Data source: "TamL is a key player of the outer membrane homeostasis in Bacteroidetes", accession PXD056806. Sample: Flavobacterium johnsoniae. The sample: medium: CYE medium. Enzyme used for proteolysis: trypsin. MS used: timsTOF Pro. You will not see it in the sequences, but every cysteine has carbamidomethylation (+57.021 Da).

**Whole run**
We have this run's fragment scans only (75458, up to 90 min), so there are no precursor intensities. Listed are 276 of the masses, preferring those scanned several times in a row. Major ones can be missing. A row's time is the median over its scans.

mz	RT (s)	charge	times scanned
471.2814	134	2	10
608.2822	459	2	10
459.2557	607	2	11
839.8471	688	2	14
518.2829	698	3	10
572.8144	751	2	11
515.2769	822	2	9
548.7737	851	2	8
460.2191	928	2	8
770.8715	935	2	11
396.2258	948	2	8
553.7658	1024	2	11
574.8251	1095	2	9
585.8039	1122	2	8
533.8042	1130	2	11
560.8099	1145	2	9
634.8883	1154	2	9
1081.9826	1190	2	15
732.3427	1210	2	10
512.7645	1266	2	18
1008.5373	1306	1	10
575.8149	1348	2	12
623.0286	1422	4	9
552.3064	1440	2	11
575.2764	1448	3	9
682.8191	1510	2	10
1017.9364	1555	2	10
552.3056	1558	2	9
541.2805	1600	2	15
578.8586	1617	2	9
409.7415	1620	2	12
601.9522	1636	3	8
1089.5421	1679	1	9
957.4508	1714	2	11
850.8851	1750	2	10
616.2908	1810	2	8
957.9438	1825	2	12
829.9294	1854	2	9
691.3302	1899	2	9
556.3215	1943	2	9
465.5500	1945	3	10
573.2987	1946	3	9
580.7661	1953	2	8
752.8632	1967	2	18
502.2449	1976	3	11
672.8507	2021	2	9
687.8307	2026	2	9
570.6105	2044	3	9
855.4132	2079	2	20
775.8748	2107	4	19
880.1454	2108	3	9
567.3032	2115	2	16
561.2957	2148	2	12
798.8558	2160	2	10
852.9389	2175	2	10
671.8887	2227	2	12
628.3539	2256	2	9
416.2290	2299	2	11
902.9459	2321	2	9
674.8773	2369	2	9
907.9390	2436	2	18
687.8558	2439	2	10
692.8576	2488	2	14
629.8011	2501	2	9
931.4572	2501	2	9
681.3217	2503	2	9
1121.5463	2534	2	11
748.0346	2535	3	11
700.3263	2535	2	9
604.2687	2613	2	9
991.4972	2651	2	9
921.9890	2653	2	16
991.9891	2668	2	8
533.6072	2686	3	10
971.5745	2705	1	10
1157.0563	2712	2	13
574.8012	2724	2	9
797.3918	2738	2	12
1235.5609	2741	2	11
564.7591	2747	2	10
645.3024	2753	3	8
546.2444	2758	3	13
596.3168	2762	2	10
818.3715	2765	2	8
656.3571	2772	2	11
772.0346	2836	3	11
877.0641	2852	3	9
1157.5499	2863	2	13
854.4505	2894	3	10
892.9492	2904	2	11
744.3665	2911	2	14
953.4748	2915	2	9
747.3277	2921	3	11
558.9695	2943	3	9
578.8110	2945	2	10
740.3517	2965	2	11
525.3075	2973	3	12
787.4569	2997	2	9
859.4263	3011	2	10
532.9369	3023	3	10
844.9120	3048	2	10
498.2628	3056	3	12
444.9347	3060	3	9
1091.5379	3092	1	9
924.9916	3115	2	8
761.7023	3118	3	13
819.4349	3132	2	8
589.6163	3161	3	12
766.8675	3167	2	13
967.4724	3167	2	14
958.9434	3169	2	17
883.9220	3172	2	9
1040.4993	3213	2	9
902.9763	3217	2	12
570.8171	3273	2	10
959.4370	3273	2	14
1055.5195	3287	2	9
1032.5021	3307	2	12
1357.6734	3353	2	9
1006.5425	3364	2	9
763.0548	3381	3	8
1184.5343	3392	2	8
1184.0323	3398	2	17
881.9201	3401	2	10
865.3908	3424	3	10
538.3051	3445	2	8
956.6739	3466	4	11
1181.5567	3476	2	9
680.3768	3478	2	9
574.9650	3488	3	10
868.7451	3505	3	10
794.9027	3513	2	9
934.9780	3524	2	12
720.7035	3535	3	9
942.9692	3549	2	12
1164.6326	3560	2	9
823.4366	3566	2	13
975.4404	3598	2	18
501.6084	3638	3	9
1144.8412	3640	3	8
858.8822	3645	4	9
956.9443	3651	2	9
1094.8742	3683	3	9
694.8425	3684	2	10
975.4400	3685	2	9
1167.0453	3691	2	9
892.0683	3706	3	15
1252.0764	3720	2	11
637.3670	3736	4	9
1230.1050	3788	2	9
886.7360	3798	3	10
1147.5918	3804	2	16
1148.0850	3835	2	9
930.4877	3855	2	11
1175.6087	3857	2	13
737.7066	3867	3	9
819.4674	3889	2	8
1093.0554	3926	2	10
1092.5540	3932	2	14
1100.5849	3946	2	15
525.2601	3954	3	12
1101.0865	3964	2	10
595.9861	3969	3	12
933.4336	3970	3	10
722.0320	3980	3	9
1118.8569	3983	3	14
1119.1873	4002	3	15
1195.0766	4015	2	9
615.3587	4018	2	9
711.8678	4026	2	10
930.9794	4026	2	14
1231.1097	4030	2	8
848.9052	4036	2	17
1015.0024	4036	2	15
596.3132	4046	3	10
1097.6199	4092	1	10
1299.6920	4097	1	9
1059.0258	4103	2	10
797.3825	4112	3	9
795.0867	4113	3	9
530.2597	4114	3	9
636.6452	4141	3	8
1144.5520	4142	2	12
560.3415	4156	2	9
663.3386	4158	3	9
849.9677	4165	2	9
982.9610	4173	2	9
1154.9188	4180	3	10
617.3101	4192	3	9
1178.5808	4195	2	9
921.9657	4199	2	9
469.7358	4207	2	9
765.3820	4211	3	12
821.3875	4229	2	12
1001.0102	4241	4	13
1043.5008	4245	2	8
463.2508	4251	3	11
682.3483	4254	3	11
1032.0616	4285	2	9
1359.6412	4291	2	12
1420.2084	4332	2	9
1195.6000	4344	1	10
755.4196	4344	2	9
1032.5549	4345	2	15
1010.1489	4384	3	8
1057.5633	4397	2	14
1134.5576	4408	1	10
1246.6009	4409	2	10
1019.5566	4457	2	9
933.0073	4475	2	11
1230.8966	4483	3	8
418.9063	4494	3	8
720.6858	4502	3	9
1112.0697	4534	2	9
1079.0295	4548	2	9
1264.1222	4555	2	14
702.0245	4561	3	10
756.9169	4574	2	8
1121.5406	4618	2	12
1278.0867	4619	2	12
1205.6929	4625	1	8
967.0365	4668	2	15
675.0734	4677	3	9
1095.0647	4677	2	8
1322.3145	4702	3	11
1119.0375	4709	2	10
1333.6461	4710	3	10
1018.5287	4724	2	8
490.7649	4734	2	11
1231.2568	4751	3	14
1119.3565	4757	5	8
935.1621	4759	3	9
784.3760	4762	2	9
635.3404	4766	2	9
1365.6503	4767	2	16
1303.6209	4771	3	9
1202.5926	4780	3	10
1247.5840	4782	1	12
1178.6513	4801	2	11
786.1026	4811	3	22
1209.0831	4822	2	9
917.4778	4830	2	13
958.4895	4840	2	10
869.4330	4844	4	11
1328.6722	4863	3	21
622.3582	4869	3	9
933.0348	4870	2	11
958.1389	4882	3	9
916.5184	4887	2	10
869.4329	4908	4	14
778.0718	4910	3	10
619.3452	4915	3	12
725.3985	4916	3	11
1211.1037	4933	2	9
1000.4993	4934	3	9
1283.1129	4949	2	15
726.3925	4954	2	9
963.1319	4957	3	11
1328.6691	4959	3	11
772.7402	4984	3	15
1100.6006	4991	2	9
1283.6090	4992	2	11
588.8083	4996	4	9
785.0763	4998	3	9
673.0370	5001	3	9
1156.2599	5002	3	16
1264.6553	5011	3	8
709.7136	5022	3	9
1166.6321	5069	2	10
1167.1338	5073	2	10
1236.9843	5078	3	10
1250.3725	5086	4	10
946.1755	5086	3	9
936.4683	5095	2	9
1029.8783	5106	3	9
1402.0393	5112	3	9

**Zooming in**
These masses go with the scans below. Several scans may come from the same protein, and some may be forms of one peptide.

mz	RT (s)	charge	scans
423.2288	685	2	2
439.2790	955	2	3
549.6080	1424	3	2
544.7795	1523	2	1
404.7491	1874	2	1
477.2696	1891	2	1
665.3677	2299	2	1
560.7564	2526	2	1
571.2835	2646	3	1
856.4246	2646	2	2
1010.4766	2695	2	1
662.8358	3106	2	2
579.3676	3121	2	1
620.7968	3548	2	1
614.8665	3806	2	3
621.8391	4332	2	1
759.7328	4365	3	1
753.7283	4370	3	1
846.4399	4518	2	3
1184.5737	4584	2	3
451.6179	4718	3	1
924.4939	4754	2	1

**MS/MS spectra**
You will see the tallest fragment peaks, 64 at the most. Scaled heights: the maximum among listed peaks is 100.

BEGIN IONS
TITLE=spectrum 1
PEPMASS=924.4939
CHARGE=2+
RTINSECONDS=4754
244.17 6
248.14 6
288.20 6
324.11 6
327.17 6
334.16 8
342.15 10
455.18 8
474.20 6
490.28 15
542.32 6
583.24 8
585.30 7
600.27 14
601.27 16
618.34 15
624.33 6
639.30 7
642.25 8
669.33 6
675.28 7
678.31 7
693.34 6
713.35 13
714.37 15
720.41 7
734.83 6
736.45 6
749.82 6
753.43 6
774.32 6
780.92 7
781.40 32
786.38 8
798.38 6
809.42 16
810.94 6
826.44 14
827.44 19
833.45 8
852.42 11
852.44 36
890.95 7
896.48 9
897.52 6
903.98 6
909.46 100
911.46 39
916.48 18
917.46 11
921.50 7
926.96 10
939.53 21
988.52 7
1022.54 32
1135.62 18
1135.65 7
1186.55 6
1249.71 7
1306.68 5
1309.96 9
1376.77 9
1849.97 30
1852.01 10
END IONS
Candidate sequences:
* GQTGQQLLLGAYQALMR (near certain)
Source protein: succinate dehydrogenase (Fjoh_3325, A5FEM1)
Peak assignments:
909.46 y(8)
852.44 y(7)
1022.54 y(9)
781.40 y(6)
939.53 b(9)
1135.62 y(10)
809.42 b(8)-17
490.28 y(4)
618.34 y(5)
826.44 b(8)
600.27 b(6)
713.35 b(7)
1376.77 y(12)
455.18 b(5)-17
583.24 b(6)-17
921.50 b(9)-18

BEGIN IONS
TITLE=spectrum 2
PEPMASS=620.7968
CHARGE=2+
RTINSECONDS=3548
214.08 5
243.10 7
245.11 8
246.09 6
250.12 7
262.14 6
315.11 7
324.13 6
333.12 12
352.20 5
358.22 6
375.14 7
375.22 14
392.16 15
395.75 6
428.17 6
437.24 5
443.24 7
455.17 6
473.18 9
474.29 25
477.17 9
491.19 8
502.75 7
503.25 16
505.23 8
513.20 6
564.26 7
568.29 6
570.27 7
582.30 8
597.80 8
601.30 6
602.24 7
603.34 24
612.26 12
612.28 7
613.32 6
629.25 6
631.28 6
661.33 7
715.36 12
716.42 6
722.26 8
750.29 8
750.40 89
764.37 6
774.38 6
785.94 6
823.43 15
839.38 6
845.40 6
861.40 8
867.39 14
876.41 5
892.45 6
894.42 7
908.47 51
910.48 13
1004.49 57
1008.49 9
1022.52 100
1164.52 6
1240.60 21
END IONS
Candidate sequences:
* SMNSAFEVLDK (near certain)
Source protein: Polysaccharide biosynthesis protein CapD (Fjoh_0328, A5FN62)
Peak assignments:
1022.52 y(9)
750.40 y(6)
1004.49 y(9)-18
908.47 y(8)
474.29 y(4)
603.34 y(5)
503.25 y(9)-17(2+)
375.22 y(3)
333.12 b(3)
473.18 b(5)-18
491.19 b(5)
245.11 y(2)-17
750.29 b(7)-17
612.28 prec-17(2+)
246.09 MN internal
568.29 y(10)-18(2+)
262.14 y(2)

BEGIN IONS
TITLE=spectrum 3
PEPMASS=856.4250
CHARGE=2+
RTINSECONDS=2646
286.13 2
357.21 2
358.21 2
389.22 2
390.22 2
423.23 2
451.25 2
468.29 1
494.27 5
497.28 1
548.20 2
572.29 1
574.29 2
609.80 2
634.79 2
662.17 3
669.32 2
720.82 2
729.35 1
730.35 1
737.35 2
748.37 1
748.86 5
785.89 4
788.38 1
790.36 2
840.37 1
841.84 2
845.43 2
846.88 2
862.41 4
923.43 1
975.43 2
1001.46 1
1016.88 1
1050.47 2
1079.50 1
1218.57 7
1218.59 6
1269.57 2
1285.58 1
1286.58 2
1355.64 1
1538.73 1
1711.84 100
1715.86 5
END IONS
Candidate sequences:
* AAITHPAFDEAENAVR (very likely)
Source protein: succinate dehydrogenase (Fjoh_3325, A5FEM1)
Peak assignments:
1218.57 y(11)
494.27 b(5)
609.80 y(11)(2+)
669.32 y(12)-18(2+)
1050.47 y(9)
357.21 b(4)
788.38 y(7)
1355.64 y(12)

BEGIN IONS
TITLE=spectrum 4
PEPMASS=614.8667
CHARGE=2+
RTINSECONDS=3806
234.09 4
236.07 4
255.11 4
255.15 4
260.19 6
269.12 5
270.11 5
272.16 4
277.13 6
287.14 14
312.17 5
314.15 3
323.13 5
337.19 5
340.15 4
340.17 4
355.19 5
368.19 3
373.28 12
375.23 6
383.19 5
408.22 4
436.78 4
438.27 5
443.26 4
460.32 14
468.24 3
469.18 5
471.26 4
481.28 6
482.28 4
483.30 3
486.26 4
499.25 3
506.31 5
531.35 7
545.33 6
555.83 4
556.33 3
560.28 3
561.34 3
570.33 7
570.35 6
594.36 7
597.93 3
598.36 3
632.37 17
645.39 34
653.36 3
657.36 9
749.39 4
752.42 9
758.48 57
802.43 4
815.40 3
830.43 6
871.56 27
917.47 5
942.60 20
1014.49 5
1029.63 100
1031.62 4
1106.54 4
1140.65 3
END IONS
Candidate sequences:
* AQSALLNASILK (near certain)
Source protein: Succinate dehydrogenase / fumarate reductase cytochrome b subunit (SAMN05444388_109142, A0A1M5S6T2)
Peak assignments:
1029.63 y(10)
758.48 y(7)
645.39 y(6)
871.56 y(8)
942.60 y(9)
460.32 y(4)
287.14 b(3)
373.28 y(3)
531.35 y(5)
260.19 y(2)
570.35 y(11)-18(2+)
269.12 b(3)-18
270.11 b(3)-17
506.31 y(10)-18(2+)
471.26 b(5)
272.16 SAL internal
340.17 b(4)-18
1140.65 y(11)-17

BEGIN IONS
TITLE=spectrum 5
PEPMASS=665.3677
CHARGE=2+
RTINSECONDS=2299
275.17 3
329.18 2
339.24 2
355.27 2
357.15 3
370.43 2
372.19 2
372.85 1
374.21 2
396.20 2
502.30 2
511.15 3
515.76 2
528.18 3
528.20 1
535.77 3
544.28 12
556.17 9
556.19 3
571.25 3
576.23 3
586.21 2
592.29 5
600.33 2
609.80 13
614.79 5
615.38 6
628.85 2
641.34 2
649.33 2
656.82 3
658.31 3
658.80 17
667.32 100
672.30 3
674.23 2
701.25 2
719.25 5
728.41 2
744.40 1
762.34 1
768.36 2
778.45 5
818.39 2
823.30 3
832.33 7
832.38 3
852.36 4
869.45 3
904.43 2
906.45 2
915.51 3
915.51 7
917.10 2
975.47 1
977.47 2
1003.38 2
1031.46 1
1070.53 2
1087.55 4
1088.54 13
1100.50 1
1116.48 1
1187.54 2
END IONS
Candidate sequences:
* IKLAAACLDAQR (very likely)
Source protein: Acyl-CoA dehydrogenase domain protein (Fjoh_4756, A5FAM0)
Peak assignments:
1088.54 y(10)
535.77 y(10)-18(2+)
374.21 y(3)
904.43 y(8)
355.27 b(3)
728.41 b(7)
600.33 y(11)-17(2+)
1070.53 y(10)-18
762.34 y(6)
975.47 y(9)

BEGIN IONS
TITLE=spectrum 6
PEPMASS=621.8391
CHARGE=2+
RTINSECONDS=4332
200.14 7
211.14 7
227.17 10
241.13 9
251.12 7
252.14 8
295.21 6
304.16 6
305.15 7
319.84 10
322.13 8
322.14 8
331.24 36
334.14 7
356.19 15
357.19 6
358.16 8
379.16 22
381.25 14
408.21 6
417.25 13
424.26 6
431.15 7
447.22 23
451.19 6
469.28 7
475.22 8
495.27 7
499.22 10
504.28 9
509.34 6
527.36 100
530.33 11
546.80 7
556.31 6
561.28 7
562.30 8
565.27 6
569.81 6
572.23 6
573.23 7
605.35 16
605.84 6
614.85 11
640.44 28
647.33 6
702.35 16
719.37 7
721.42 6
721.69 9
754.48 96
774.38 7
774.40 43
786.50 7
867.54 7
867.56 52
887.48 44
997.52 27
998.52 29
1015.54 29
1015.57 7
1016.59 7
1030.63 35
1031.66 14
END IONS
Candidate sequences:
* NIQIEDLLER (near certain)
Source protein: Polysaccharide biosynthesis protein CapD (Fjoh_0328, A5FN62)
Peak assignments:
887.48 y(7)
774.40 y(6)
998.52 y(8)-17
1015.54 y(8)
997.52 y(8)-18
356.19 b(3)
417.25 y(3)
530.33 y(4)
358.16 IED internal
200.14 a(2)
469.28 b(4)
304.16 y(2)
556.31 y(9)-17(2+)

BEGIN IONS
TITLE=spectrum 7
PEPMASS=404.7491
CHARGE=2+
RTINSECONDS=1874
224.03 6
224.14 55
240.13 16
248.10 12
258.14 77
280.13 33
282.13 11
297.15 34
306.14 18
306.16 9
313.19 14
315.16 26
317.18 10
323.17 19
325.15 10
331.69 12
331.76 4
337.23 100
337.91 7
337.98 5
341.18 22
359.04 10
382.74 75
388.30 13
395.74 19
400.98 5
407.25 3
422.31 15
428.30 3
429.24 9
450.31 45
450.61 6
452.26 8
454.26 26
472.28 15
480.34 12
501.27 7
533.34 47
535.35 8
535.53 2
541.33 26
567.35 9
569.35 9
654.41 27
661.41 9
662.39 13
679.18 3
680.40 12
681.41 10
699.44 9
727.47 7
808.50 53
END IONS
Candidate sequences: not identified

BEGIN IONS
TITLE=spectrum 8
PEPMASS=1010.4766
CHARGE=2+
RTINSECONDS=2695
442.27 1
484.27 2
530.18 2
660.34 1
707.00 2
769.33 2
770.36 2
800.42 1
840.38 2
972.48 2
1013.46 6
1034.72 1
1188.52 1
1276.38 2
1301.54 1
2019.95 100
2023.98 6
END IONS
Candidate sequences:
* SKLAEMATNAYAGESASYR (toss-up)
Source protein: Acyl-CoA dehydrogenase domain protein (Fjoh_4756, A5FAM0), if the peptide is right
Peak assignments:
2019.95 prec
840.38 y(8)
769.33 y(7)
1188.52 y(11)
660.34 b(6)

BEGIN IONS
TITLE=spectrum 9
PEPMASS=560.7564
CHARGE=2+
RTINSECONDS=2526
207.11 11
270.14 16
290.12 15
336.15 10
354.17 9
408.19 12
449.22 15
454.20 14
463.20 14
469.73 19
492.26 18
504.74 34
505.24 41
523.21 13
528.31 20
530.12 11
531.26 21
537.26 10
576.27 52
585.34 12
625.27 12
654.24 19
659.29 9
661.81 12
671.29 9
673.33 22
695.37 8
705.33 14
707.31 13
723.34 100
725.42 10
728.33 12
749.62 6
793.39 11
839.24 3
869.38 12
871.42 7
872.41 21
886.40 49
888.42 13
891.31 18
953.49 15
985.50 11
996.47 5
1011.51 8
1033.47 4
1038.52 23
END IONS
Candidate sequences:
* SFYFQDSAR (near certain)
Source protein: succinate dehydrogenase (Fjoh_3325, A5FEM1)
Peak assignments:
723.34 y(6)
576.27 y(5)
886.40 y(7)
705.33 y(6)-18
869.38 y(7)-17
207.11 a(2)
1033.47 y(8)

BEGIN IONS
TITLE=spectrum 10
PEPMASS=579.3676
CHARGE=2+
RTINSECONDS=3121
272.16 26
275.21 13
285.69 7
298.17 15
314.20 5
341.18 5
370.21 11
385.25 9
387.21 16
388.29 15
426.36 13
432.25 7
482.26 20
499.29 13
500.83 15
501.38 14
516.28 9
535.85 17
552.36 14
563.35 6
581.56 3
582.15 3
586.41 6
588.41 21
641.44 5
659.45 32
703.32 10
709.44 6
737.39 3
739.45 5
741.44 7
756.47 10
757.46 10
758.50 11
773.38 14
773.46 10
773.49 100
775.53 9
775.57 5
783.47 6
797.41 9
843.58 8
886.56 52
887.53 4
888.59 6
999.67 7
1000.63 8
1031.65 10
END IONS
Candidate sequences:
* SALLNASILKK (near certain)
Source protein: Succinate dehydrogenase / fumarate reductase cytochrome b subunit (SAMN05444388_109142, A0A1M5S6T2)
Peak assignments:
773.49 y(7)
886.56 y(8)
659.45 y(6)
272.16 b(3)
588.41 y(5)
482.26 b(5)-17
535.85 y(10)(2+)
388.29 y(3)
501.38 y(4)
275.21 y(2)
499.29 b(5)
756.47 y(7)-17
385.25 b(4)
999.67 y(9)
641.44 y(6)-18

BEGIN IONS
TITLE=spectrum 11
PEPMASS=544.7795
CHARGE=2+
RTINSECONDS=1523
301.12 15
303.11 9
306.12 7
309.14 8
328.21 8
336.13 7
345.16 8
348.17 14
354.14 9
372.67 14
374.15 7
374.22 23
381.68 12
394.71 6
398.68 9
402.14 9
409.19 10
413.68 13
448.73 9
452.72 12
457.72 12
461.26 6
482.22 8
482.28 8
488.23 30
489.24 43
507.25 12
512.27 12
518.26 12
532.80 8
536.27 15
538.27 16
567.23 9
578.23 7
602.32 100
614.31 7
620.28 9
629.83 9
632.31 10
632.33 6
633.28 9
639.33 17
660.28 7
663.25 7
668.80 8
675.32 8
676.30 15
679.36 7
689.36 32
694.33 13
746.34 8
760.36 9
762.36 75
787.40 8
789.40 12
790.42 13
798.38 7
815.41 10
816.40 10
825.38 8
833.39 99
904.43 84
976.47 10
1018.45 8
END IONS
Relative to scan 5, the neutral mass is about 241.18 Da lighter. The peaks in common include scan 5's y(3), y(6) and y(8).
Candidate sequences:
* LAAACLDAQR (near certain)
Source protein: Acyl-CoA dehydrogenase domain protein (Fjoh_4756, A5FAM0)
Peak assignments:
602.32 y(5)
833.39 y(7)
904.43 y(8)
762.36 y(6)
489.24 y(4)
374.22 y(3)
536.27 prec-17(2+)
372.67 y(6)-18(2+)
381.68 y(6)(2+)
452.72 y(8)(2+)
374.15 AAAC internal

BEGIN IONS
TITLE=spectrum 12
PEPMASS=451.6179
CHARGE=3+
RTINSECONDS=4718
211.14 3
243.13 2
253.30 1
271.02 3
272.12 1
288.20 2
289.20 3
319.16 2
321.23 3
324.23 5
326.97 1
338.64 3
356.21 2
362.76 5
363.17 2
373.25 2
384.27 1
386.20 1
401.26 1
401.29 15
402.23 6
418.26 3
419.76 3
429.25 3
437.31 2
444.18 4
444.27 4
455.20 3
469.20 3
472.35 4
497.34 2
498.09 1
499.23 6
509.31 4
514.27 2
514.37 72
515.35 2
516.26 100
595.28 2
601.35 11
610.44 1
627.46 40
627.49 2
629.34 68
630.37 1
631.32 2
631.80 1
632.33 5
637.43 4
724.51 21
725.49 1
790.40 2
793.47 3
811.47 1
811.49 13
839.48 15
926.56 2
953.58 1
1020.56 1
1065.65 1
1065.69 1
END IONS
Candidate sequences:
* RMLDLPILILR (near certain)
Source protein: Polysaccharide biosynthesis protein CapD (Fjoh_0328, A5FN62)
Peak assignments:
516.26 b(4)
514.37 y(4)
629.34 b(5)
627.46 y(5)
724.51 y(6)
839.48 b(7)
401.29 y(3)
811.49 a(7)
601.35 a(5)
499.23 b(4)-17
362.76 y(6)(2+)
324.23 LPI internal
288.20 y(2)
497.34 y(4)-17
1065.65 b(9)
1065.69 y(9)
384.27 y(3)-17
610.44 y(5)-17

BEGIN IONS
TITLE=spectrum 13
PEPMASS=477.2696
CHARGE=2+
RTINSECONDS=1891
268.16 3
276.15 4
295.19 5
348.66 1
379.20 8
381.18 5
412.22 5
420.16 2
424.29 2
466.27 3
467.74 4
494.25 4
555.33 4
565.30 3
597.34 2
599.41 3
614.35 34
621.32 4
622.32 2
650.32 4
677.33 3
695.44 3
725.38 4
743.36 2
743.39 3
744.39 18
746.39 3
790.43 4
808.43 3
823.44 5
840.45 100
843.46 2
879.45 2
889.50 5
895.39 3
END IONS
Candidate sequences:
* IPEGPLAEK (near certain)
Source protein: succinate dehydrogenase (Fjoh_3325, A5FEM1)
Peak assignments:
840.45 y(8)
614.35 y(6)
379.20 b(4)-18
494.25 b(5)
276.15 y(2)
725.38 y(7)-18
268.16 GPL internal
466.27 a(5)
743.39 y(7)

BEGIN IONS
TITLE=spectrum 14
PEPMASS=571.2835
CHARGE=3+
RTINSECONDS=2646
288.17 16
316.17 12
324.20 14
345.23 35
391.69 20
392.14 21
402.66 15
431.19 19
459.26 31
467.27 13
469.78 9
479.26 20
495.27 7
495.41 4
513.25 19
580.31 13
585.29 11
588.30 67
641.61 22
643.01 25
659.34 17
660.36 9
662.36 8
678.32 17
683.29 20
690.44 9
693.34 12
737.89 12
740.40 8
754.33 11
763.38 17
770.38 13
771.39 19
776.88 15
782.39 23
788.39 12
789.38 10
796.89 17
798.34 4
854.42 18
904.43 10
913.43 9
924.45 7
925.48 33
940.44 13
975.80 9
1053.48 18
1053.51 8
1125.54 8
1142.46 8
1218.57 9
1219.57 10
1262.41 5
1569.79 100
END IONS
Candidate sequences:
* AAITHPAFDEAENAVR (near certain)
Source protein: succinate dehydrogenase (Fjoh_3325, A5FEM1)
Peak assignments:
1569.79 y(14)
588.30 y(5)
345.23 y(3)
459.26 y(4)
392.14 FDE internal
659.34 y(6)
678.32 y(12)(2+)
776.88 y(14)-17(2+)
770.38 y(7)-18
788.39 y(7)
1219.57 y(11) iso1
1218.57 y(11)
662.36 b(7)
1053.51 b(10)
924.45 b(9)

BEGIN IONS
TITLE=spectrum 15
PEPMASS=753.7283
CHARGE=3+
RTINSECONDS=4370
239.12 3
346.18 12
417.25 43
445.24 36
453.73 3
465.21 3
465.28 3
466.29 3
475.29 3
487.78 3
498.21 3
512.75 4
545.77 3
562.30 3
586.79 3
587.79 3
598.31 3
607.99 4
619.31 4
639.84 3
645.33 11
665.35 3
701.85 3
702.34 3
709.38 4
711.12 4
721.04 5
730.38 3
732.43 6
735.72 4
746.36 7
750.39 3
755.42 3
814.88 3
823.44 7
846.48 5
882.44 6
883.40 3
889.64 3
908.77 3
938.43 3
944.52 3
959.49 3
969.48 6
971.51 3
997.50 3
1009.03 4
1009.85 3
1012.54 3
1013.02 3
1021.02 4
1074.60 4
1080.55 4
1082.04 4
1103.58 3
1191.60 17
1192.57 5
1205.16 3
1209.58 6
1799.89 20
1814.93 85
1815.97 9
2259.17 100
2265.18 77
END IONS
Candidate sequences:
* VYT[-18.0106]VPLISDWENQKEISQK (very likely)
Source protein: Polysaccharide biosynthesis protein CapD (Fjoh_0328, A5FN62)
Peak assignments:
2259.17 prec
1814.93 y(15)
417.25 a(4)
445.24 b(4)
346.18 b(3)
645.33 y(10)(2+)
746.36 y(12)(2+)
732.43 y(6)
1080.55 y(18)(2+)
475.29 y(4)
487.78 y(8)(2+)
1103.58 y(9)

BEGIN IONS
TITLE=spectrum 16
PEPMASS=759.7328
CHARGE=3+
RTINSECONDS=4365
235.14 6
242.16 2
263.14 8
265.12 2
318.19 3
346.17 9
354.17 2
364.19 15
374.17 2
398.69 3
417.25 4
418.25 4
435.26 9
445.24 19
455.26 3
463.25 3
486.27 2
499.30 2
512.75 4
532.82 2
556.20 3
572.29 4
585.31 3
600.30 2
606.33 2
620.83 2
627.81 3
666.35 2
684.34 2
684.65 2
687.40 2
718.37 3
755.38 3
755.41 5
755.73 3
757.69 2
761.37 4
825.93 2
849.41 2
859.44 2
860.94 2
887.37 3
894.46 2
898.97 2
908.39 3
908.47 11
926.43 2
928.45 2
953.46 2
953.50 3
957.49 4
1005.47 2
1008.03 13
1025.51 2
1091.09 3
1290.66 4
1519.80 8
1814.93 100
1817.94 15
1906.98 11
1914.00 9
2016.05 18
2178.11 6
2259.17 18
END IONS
Compared with scan 15, the neutral mass is about 18.01 Da heavier. Recurring here: scan 15's y(15). Shifted by that mass: scan 15's b(3) to 364.19, b(4) to 463.25.
Candidate sequences:
* VYTVPLISDWENQKEISQK (very likely)
Source protein: Polysaccharide biosynthesis protein CapD (Fjoh_0328, A5FN62)
Peak assignments:
1814.93 y(15)
445.24 b(4)-18
364.19 b(3)
1008.03 y(17)(2+)
1914.00 y(16)
346.17 b(3)-18
2178.11 y(18)
463.25 b(4)
859.44 y(14)(2+)
898.97 y(15)-18(2+)
265.12 YT internal

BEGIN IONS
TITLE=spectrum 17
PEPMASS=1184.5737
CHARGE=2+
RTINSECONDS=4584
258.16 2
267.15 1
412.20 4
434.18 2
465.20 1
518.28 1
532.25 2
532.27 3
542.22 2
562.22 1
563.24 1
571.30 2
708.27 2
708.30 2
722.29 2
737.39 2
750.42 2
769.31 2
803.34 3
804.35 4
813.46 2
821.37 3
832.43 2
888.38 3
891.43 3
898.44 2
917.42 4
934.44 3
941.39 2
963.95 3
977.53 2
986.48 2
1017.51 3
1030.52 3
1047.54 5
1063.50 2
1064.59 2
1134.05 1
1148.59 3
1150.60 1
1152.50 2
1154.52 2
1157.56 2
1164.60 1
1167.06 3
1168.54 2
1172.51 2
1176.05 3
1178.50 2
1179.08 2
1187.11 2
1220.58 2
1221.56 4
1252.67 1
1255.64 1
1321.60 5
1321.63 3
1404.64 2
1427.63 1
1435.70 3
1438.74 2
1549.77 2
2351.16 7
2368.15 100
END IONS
Candidate sequences:
* TSFENELLITGDDTLNSELEK (very likely)
Source protein: succinate dehydrogenase (Fjoh_3325, A5FEM1)
Peak assignments:
2368.15 prec
1321.60 y(12)
1047.54 b(9)
804.35 b(7)-17
917.42 b(8)-17
934.44 b(8)
821.37 b(7)
1030.52 b(9)-17
1148.59 b(10)
1176.05 prec-17(2+)
708.27 b(6)
1220.58 y(11)
832.43 y(7)
465.20 b(4)
562.22 b(5)-17
1134.05 y(20)(2+)
518.28 y(4)

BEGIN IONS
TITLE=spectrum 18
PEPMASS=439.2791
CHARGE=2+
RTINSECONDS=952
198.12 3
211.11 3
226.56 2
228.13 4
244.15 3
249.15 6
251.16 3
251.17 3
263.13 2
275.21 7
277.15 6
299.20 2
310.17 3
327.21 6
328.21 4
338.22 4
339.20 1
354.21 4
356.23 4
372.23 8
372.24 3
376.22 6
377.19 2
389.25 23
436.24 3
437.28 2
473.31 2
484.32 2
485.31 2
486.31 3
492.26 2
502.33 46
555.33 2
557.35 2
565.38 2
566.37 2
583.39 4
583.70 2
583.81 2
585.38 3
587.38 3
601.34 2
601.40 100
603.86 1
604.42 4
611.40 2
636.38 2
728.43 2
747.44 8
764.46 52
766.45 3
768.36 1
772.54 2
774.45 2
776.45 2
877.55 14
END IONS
Candidate sequences:
* LYVINKK (near certain)
Source protein: Large ribosomal subunit protein bL36 (rpmJ, A5FMZ9)
Peak assignments:
601.40 y(5)
764.46 y(6)
502.33 y(4)
389.25 y(3)
877.55 prec
747.44 y(6)-17
372.23 y(3)-17
275.21 y(2)
376.22 b(3)
277.15 b(2)
228.13 IN internal
485.31 y(4)-17

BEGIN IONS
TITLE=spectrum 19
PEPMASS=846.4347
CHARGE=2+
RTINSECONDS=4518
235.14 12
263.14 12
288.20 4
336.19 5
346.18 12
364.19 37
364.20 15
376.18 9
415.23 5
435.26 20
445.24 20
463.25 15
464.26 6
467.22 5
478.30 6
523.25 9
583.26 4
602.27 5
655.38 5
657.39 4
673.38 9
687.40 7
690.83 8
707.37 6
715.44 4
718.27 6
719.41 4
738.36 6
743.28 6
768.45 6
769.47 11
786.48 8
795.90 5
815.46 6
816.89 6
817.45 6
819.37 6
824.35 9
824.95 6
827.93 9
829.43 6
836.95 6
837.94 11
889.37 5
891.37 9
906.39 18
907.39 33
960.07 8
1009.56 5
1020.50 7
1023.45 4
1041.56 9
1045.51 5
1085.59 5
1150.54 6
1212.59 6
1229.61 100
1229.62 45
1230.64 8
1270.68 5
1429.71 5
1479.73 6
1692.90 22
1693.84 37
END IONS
Against scan 16, this peptide measures about 585.32 Da lighter. The peaks in common include scan 16's b(3) and b(4). Shifted by that mass: scan 16's y(15) to 1229.62 (y(10) here).
Candidate sequences:
* VYTVPLISDWENQK (very likely)
Source protein: Polysaccharide biosynthesis protein CapD (Fjoh_0328, A5FN62)
Peak assignments:
1229.62 y(10)
364.19 b(3)
435.26 a(4)
445.24 b(4)-18
906.39 y(7)
463.25 b(4)
235.14 a(2)
263.14 b(2)
346.18 b(3)-18
837.94 prec-17(2+)
673.38 b(6)
786.48 b(7)
819.37 y(6)
768.45 b(7)-18
1212.59 y(10)-17
336.19 a(3)
655.38 b(6)-18
889.37 y(7)-17
1429.71 y(12)

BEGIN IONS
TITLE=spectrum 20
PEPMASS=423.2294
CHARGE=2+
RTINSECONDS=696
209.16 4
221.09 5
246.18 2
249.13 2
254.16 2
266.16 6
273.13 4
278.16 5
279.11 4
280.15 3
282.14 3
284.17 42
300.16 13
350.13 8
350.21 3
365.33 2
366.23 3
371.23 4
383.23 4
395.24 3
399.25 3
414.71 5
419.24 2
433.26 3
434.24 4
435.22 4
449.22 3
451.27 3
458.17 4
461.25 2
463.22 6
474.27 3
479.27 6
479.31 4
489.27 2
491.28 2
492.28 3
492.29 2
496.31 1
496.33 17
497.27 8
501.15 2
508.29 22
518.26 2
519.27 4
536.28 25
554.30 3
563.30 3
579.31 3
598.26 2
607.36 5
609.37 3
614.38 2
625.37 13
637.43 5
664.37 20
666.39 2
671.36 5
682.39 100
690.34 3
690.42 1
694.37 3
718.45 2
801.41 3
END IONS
Candidate sequences:
* YGELVHK (very likely)
Source protein: Succinate dehydrogenase / fumarate reductase cytochrome b subunit (SAMN05444388_109142, A0A1M5S6T2)
Peak assignments:
682.39 y(6)
284.17 y(2)
664.37 y(6)-18
496.33 y(4)
300.16 GEL internal
625.37 y(5)
350.13 b(3)
266.16 y(2)-18
463.22 b(4)
221.09 b(2)
607.36 y(5)-18
414.71 prec-17(2+)
383.23 y(3)

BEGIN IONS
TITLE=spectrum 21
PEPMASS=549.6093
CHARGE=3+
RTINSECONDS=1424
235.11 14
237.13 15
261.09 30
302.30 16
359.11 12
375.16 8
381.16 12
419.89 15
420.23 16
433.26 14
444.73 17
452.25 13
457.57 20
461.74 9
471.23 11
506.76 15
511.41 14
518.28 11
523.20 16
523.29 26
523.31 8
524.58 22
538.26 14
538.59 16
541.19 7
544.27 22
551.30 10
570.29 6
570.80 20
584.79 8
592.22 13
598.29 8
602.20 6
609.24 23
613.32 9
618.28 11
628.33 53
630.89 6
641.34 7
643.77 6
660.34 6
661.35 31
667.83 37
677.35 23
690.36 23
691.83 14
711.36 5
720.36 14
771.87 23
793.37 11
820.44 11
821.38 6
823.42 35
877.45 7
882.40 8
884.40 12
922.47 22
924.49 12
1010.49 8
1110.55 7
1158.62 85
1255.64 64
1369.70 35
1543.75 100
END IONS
Candidate sequences:
* NYNPHVVYHAAAYK (near certain)
Source protein: Polysaccharide biosynthesis protein CapD (Fjoh_0328, A5FN62)
Peak assignments:
1158.62 y(10)
1255.64 y(11)
628.33 y(11)(2+)
823.42 y(7)
1369.70 y(12)
261.09 b(2)-17
523.29 y(5)
609.24 b(5)-17
922.47 y(8)
433.26 PHVV internal
452.25 y(4)
461.74 y(8)(2+)
375.16 YNP internal
598.29 b(10)(2+)
660.34 y(6)

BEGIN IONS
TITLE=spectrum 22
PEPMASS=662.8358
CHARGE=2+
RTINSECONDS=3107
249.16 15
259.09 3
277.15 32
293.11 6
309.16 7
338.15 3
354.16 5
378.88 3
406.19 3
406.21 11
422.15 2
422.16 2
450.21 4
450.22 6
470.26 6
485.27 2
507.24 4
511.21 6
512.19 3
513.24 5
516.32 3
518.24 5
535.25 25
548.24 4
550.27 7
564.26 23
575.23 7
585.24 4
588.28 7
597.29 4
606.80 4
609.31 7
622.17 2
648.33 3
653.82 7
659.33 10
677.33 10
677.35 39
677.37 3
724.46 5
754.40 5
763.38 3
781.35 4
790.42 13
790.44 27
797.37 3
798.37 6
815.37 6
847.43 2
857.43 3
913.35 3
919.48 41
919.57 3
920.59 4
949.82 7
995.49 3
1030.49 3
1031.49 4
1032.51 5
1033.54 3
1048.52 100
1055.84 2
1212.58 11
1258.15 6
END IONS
Candidate sequences:
* LYEELLNDTSK (near certain)
Source protein: Polysaccharide biosynthesis protein CapD (Fjoh_0328, A5FN62)
Peak assignments:
1048.52 y(9)
919.48 y(8)
677.35 y(6)
277.15 b(2)
790.44 y(7)
535.25 b(4)
564.26 y(5)
249.16 a(2)
659.33 y(6)-18
470.26 ELLN internal
450.22 y(4)
597.29 y(10)-18(2+)
507.24 a(4)
1031.49 y(9)-17
259.09 EE internal
648.33 b(5)
1030.49 y(9)-18
857.43 b(7)-18
406.19 b(3)

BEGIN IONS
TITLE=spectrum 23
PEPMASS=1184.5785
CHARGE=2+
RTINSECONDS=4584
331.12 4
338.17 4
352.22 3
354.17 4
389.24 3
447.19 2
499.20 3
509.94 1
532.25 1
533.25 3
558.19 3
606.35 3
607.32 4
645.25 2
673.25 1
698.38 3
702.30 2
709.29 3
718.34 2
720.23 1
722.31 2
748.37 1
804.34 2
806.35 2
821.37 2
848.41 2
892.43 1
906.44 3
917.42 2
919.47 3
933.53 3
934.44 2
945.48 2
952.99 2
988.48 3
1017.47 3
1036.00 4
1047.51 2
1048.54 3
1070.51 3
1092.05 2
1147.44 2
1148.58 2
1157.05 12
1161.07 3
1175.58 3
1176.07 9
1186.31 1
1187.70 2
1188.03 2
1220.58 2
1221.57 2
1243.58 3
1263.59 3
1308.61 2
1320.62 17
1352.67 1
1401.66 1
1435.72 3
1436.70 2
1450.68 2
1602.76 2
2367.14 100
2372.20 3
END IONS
Same precursor as scan 17 and at about the same time. The peaks in common include scan 17's b(7), b(8), b(10) and y(11).
Candidate sequences:
* TSFENELLITGDDTLNSELEK (very likely)
Source protein: succinate dehydrogenase (Fjoh_3325, A5FEM1)
Peak assignments:
1320.62 b(12)
1176.07 prec-17(2+)
1175.58 prec-18(2+)
389.24 y(3)
821.37 b(7)
1220.58 y(11)
804.34 b(7)-17
934.44 b(8)
1148.58 b(10)
447.19 b(4)-18
917.42 b(8)-17

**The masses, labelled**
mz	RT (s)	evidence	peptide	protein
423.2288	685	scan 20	YGELVHK	Succinate dehydrogenase / fumarate reductase cytochrome b subunit (A0A1M5S6T2)
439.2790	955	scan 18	LYVINKK	rpmJ
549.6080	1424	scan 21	NYNPHVVYHAAAYK	Polysaccharide biosynthesis protein CapD (A5FN62)
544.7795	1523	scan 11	LAAACLDAQR	Acyl-CoA dehydrogenase domain protein (A5FAM0)
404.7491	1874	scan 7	unknown	-
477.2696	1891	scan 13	IPEGPLAEK	succinate dehydrogenase (A5FEM1)
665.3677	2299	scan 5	IKLAAACLDAQR	Acyl-CoA dehydrogenase domain protein (A5FAM0)
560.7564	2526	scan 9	SFYFQDSAR	succinate dehydrogenase (A5FEM1)
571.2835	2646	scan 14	AAITHPAFDEAENAVR	succinate dehydrogenase (A5FEM1)
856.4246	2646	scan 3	AAITHPAFDEAENAVR	succinate dehydrogenase (A5FEM1)
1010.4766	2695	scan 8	SKLAEMATNAYAGESASYR (uncertain)	Acyl-CoA dehydrogenase domain protein (A5FAM0), if the peptide is right
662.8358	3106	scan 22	LYEELLNDTSK	Polysaccharide biosynthesis protein CapD (A5FN62)
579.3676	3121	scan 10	SALLNASILKK	Succinate dehydrogenase / fumarate reductase cytochrome b subunit (A0A1M5S6T2)
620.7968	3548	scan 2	SMNSAFEVLDK	Polysaccharide biosynthesis protein CapD (A5FN62)
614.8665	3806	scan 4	AQSALLNASILK	Succinate dehydrogenase / fumarate reductase cytochrome b subunit (A0A1M5S6T2)
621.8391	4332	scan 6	NIQIEDLLER	Polysaccharide biosynthesis protein CapD (A5FN62)
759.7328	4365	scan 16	VYTVPLISDWENQKEISQK	Polysaccharide biosynthesis protein CapD (A5FN62)
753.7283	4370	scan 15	VYT[-18.0106]VPLISDWENQKEISQK	Polysaccharide biosynthesis protein CapD (A5FN62)
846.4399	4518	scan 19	VYTVPLISDWENQK	Polysaccharide biosynthesis protein CapD (A5FN62)
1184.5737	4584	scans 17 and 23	TSFENELLITGDDTLNSELEK	succinate dehydrogenase (A5FEM1)
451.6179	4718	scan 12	RMLDLPILILR	Polysaccharide biosynthesis protein CapD (A5FN62)
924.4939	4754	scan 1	GQTGQQLLLGAYQALMR	succinate dehydrogenase (A5FEM1)

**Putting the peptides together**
- Scans 1, 3, 9, 13, 14, 17 and 23: 5 peptides of succinate dehydrogenase (Fjoh_3325, A5FEM1). These scans cover residues 6-14, 60-68, 159-175, 468-483 and 534-554 of its 636 residues.
- Scans 2, 6, 12, 15, 16, 19, 21 and 22: 7 peptides of Polysaccharide biosynthesis protein CapD (Fjoh_0328, A5FN62). These scans cover residues 172-182, 223-241, 244-253, 342-355, 539-549 and 603-613 of its 613 residues.
- Scans 4, 10 and 20: 3 peptides of Succinate dehydrogenase / fumarate reductase cytochrome b subunit (SAMN05444388_109142, A0A1M5S6T2). These scans cover residues 2-14 and 147-153 of its 221 residues.
- Scans 5 and 11: 2 peptides of Acyl-CoA dehydrogenase domain protein (Fjoh_4756, A5FAM0). These scans cover residues 271-282 of its 601 residues. Scan 8 may belong here too.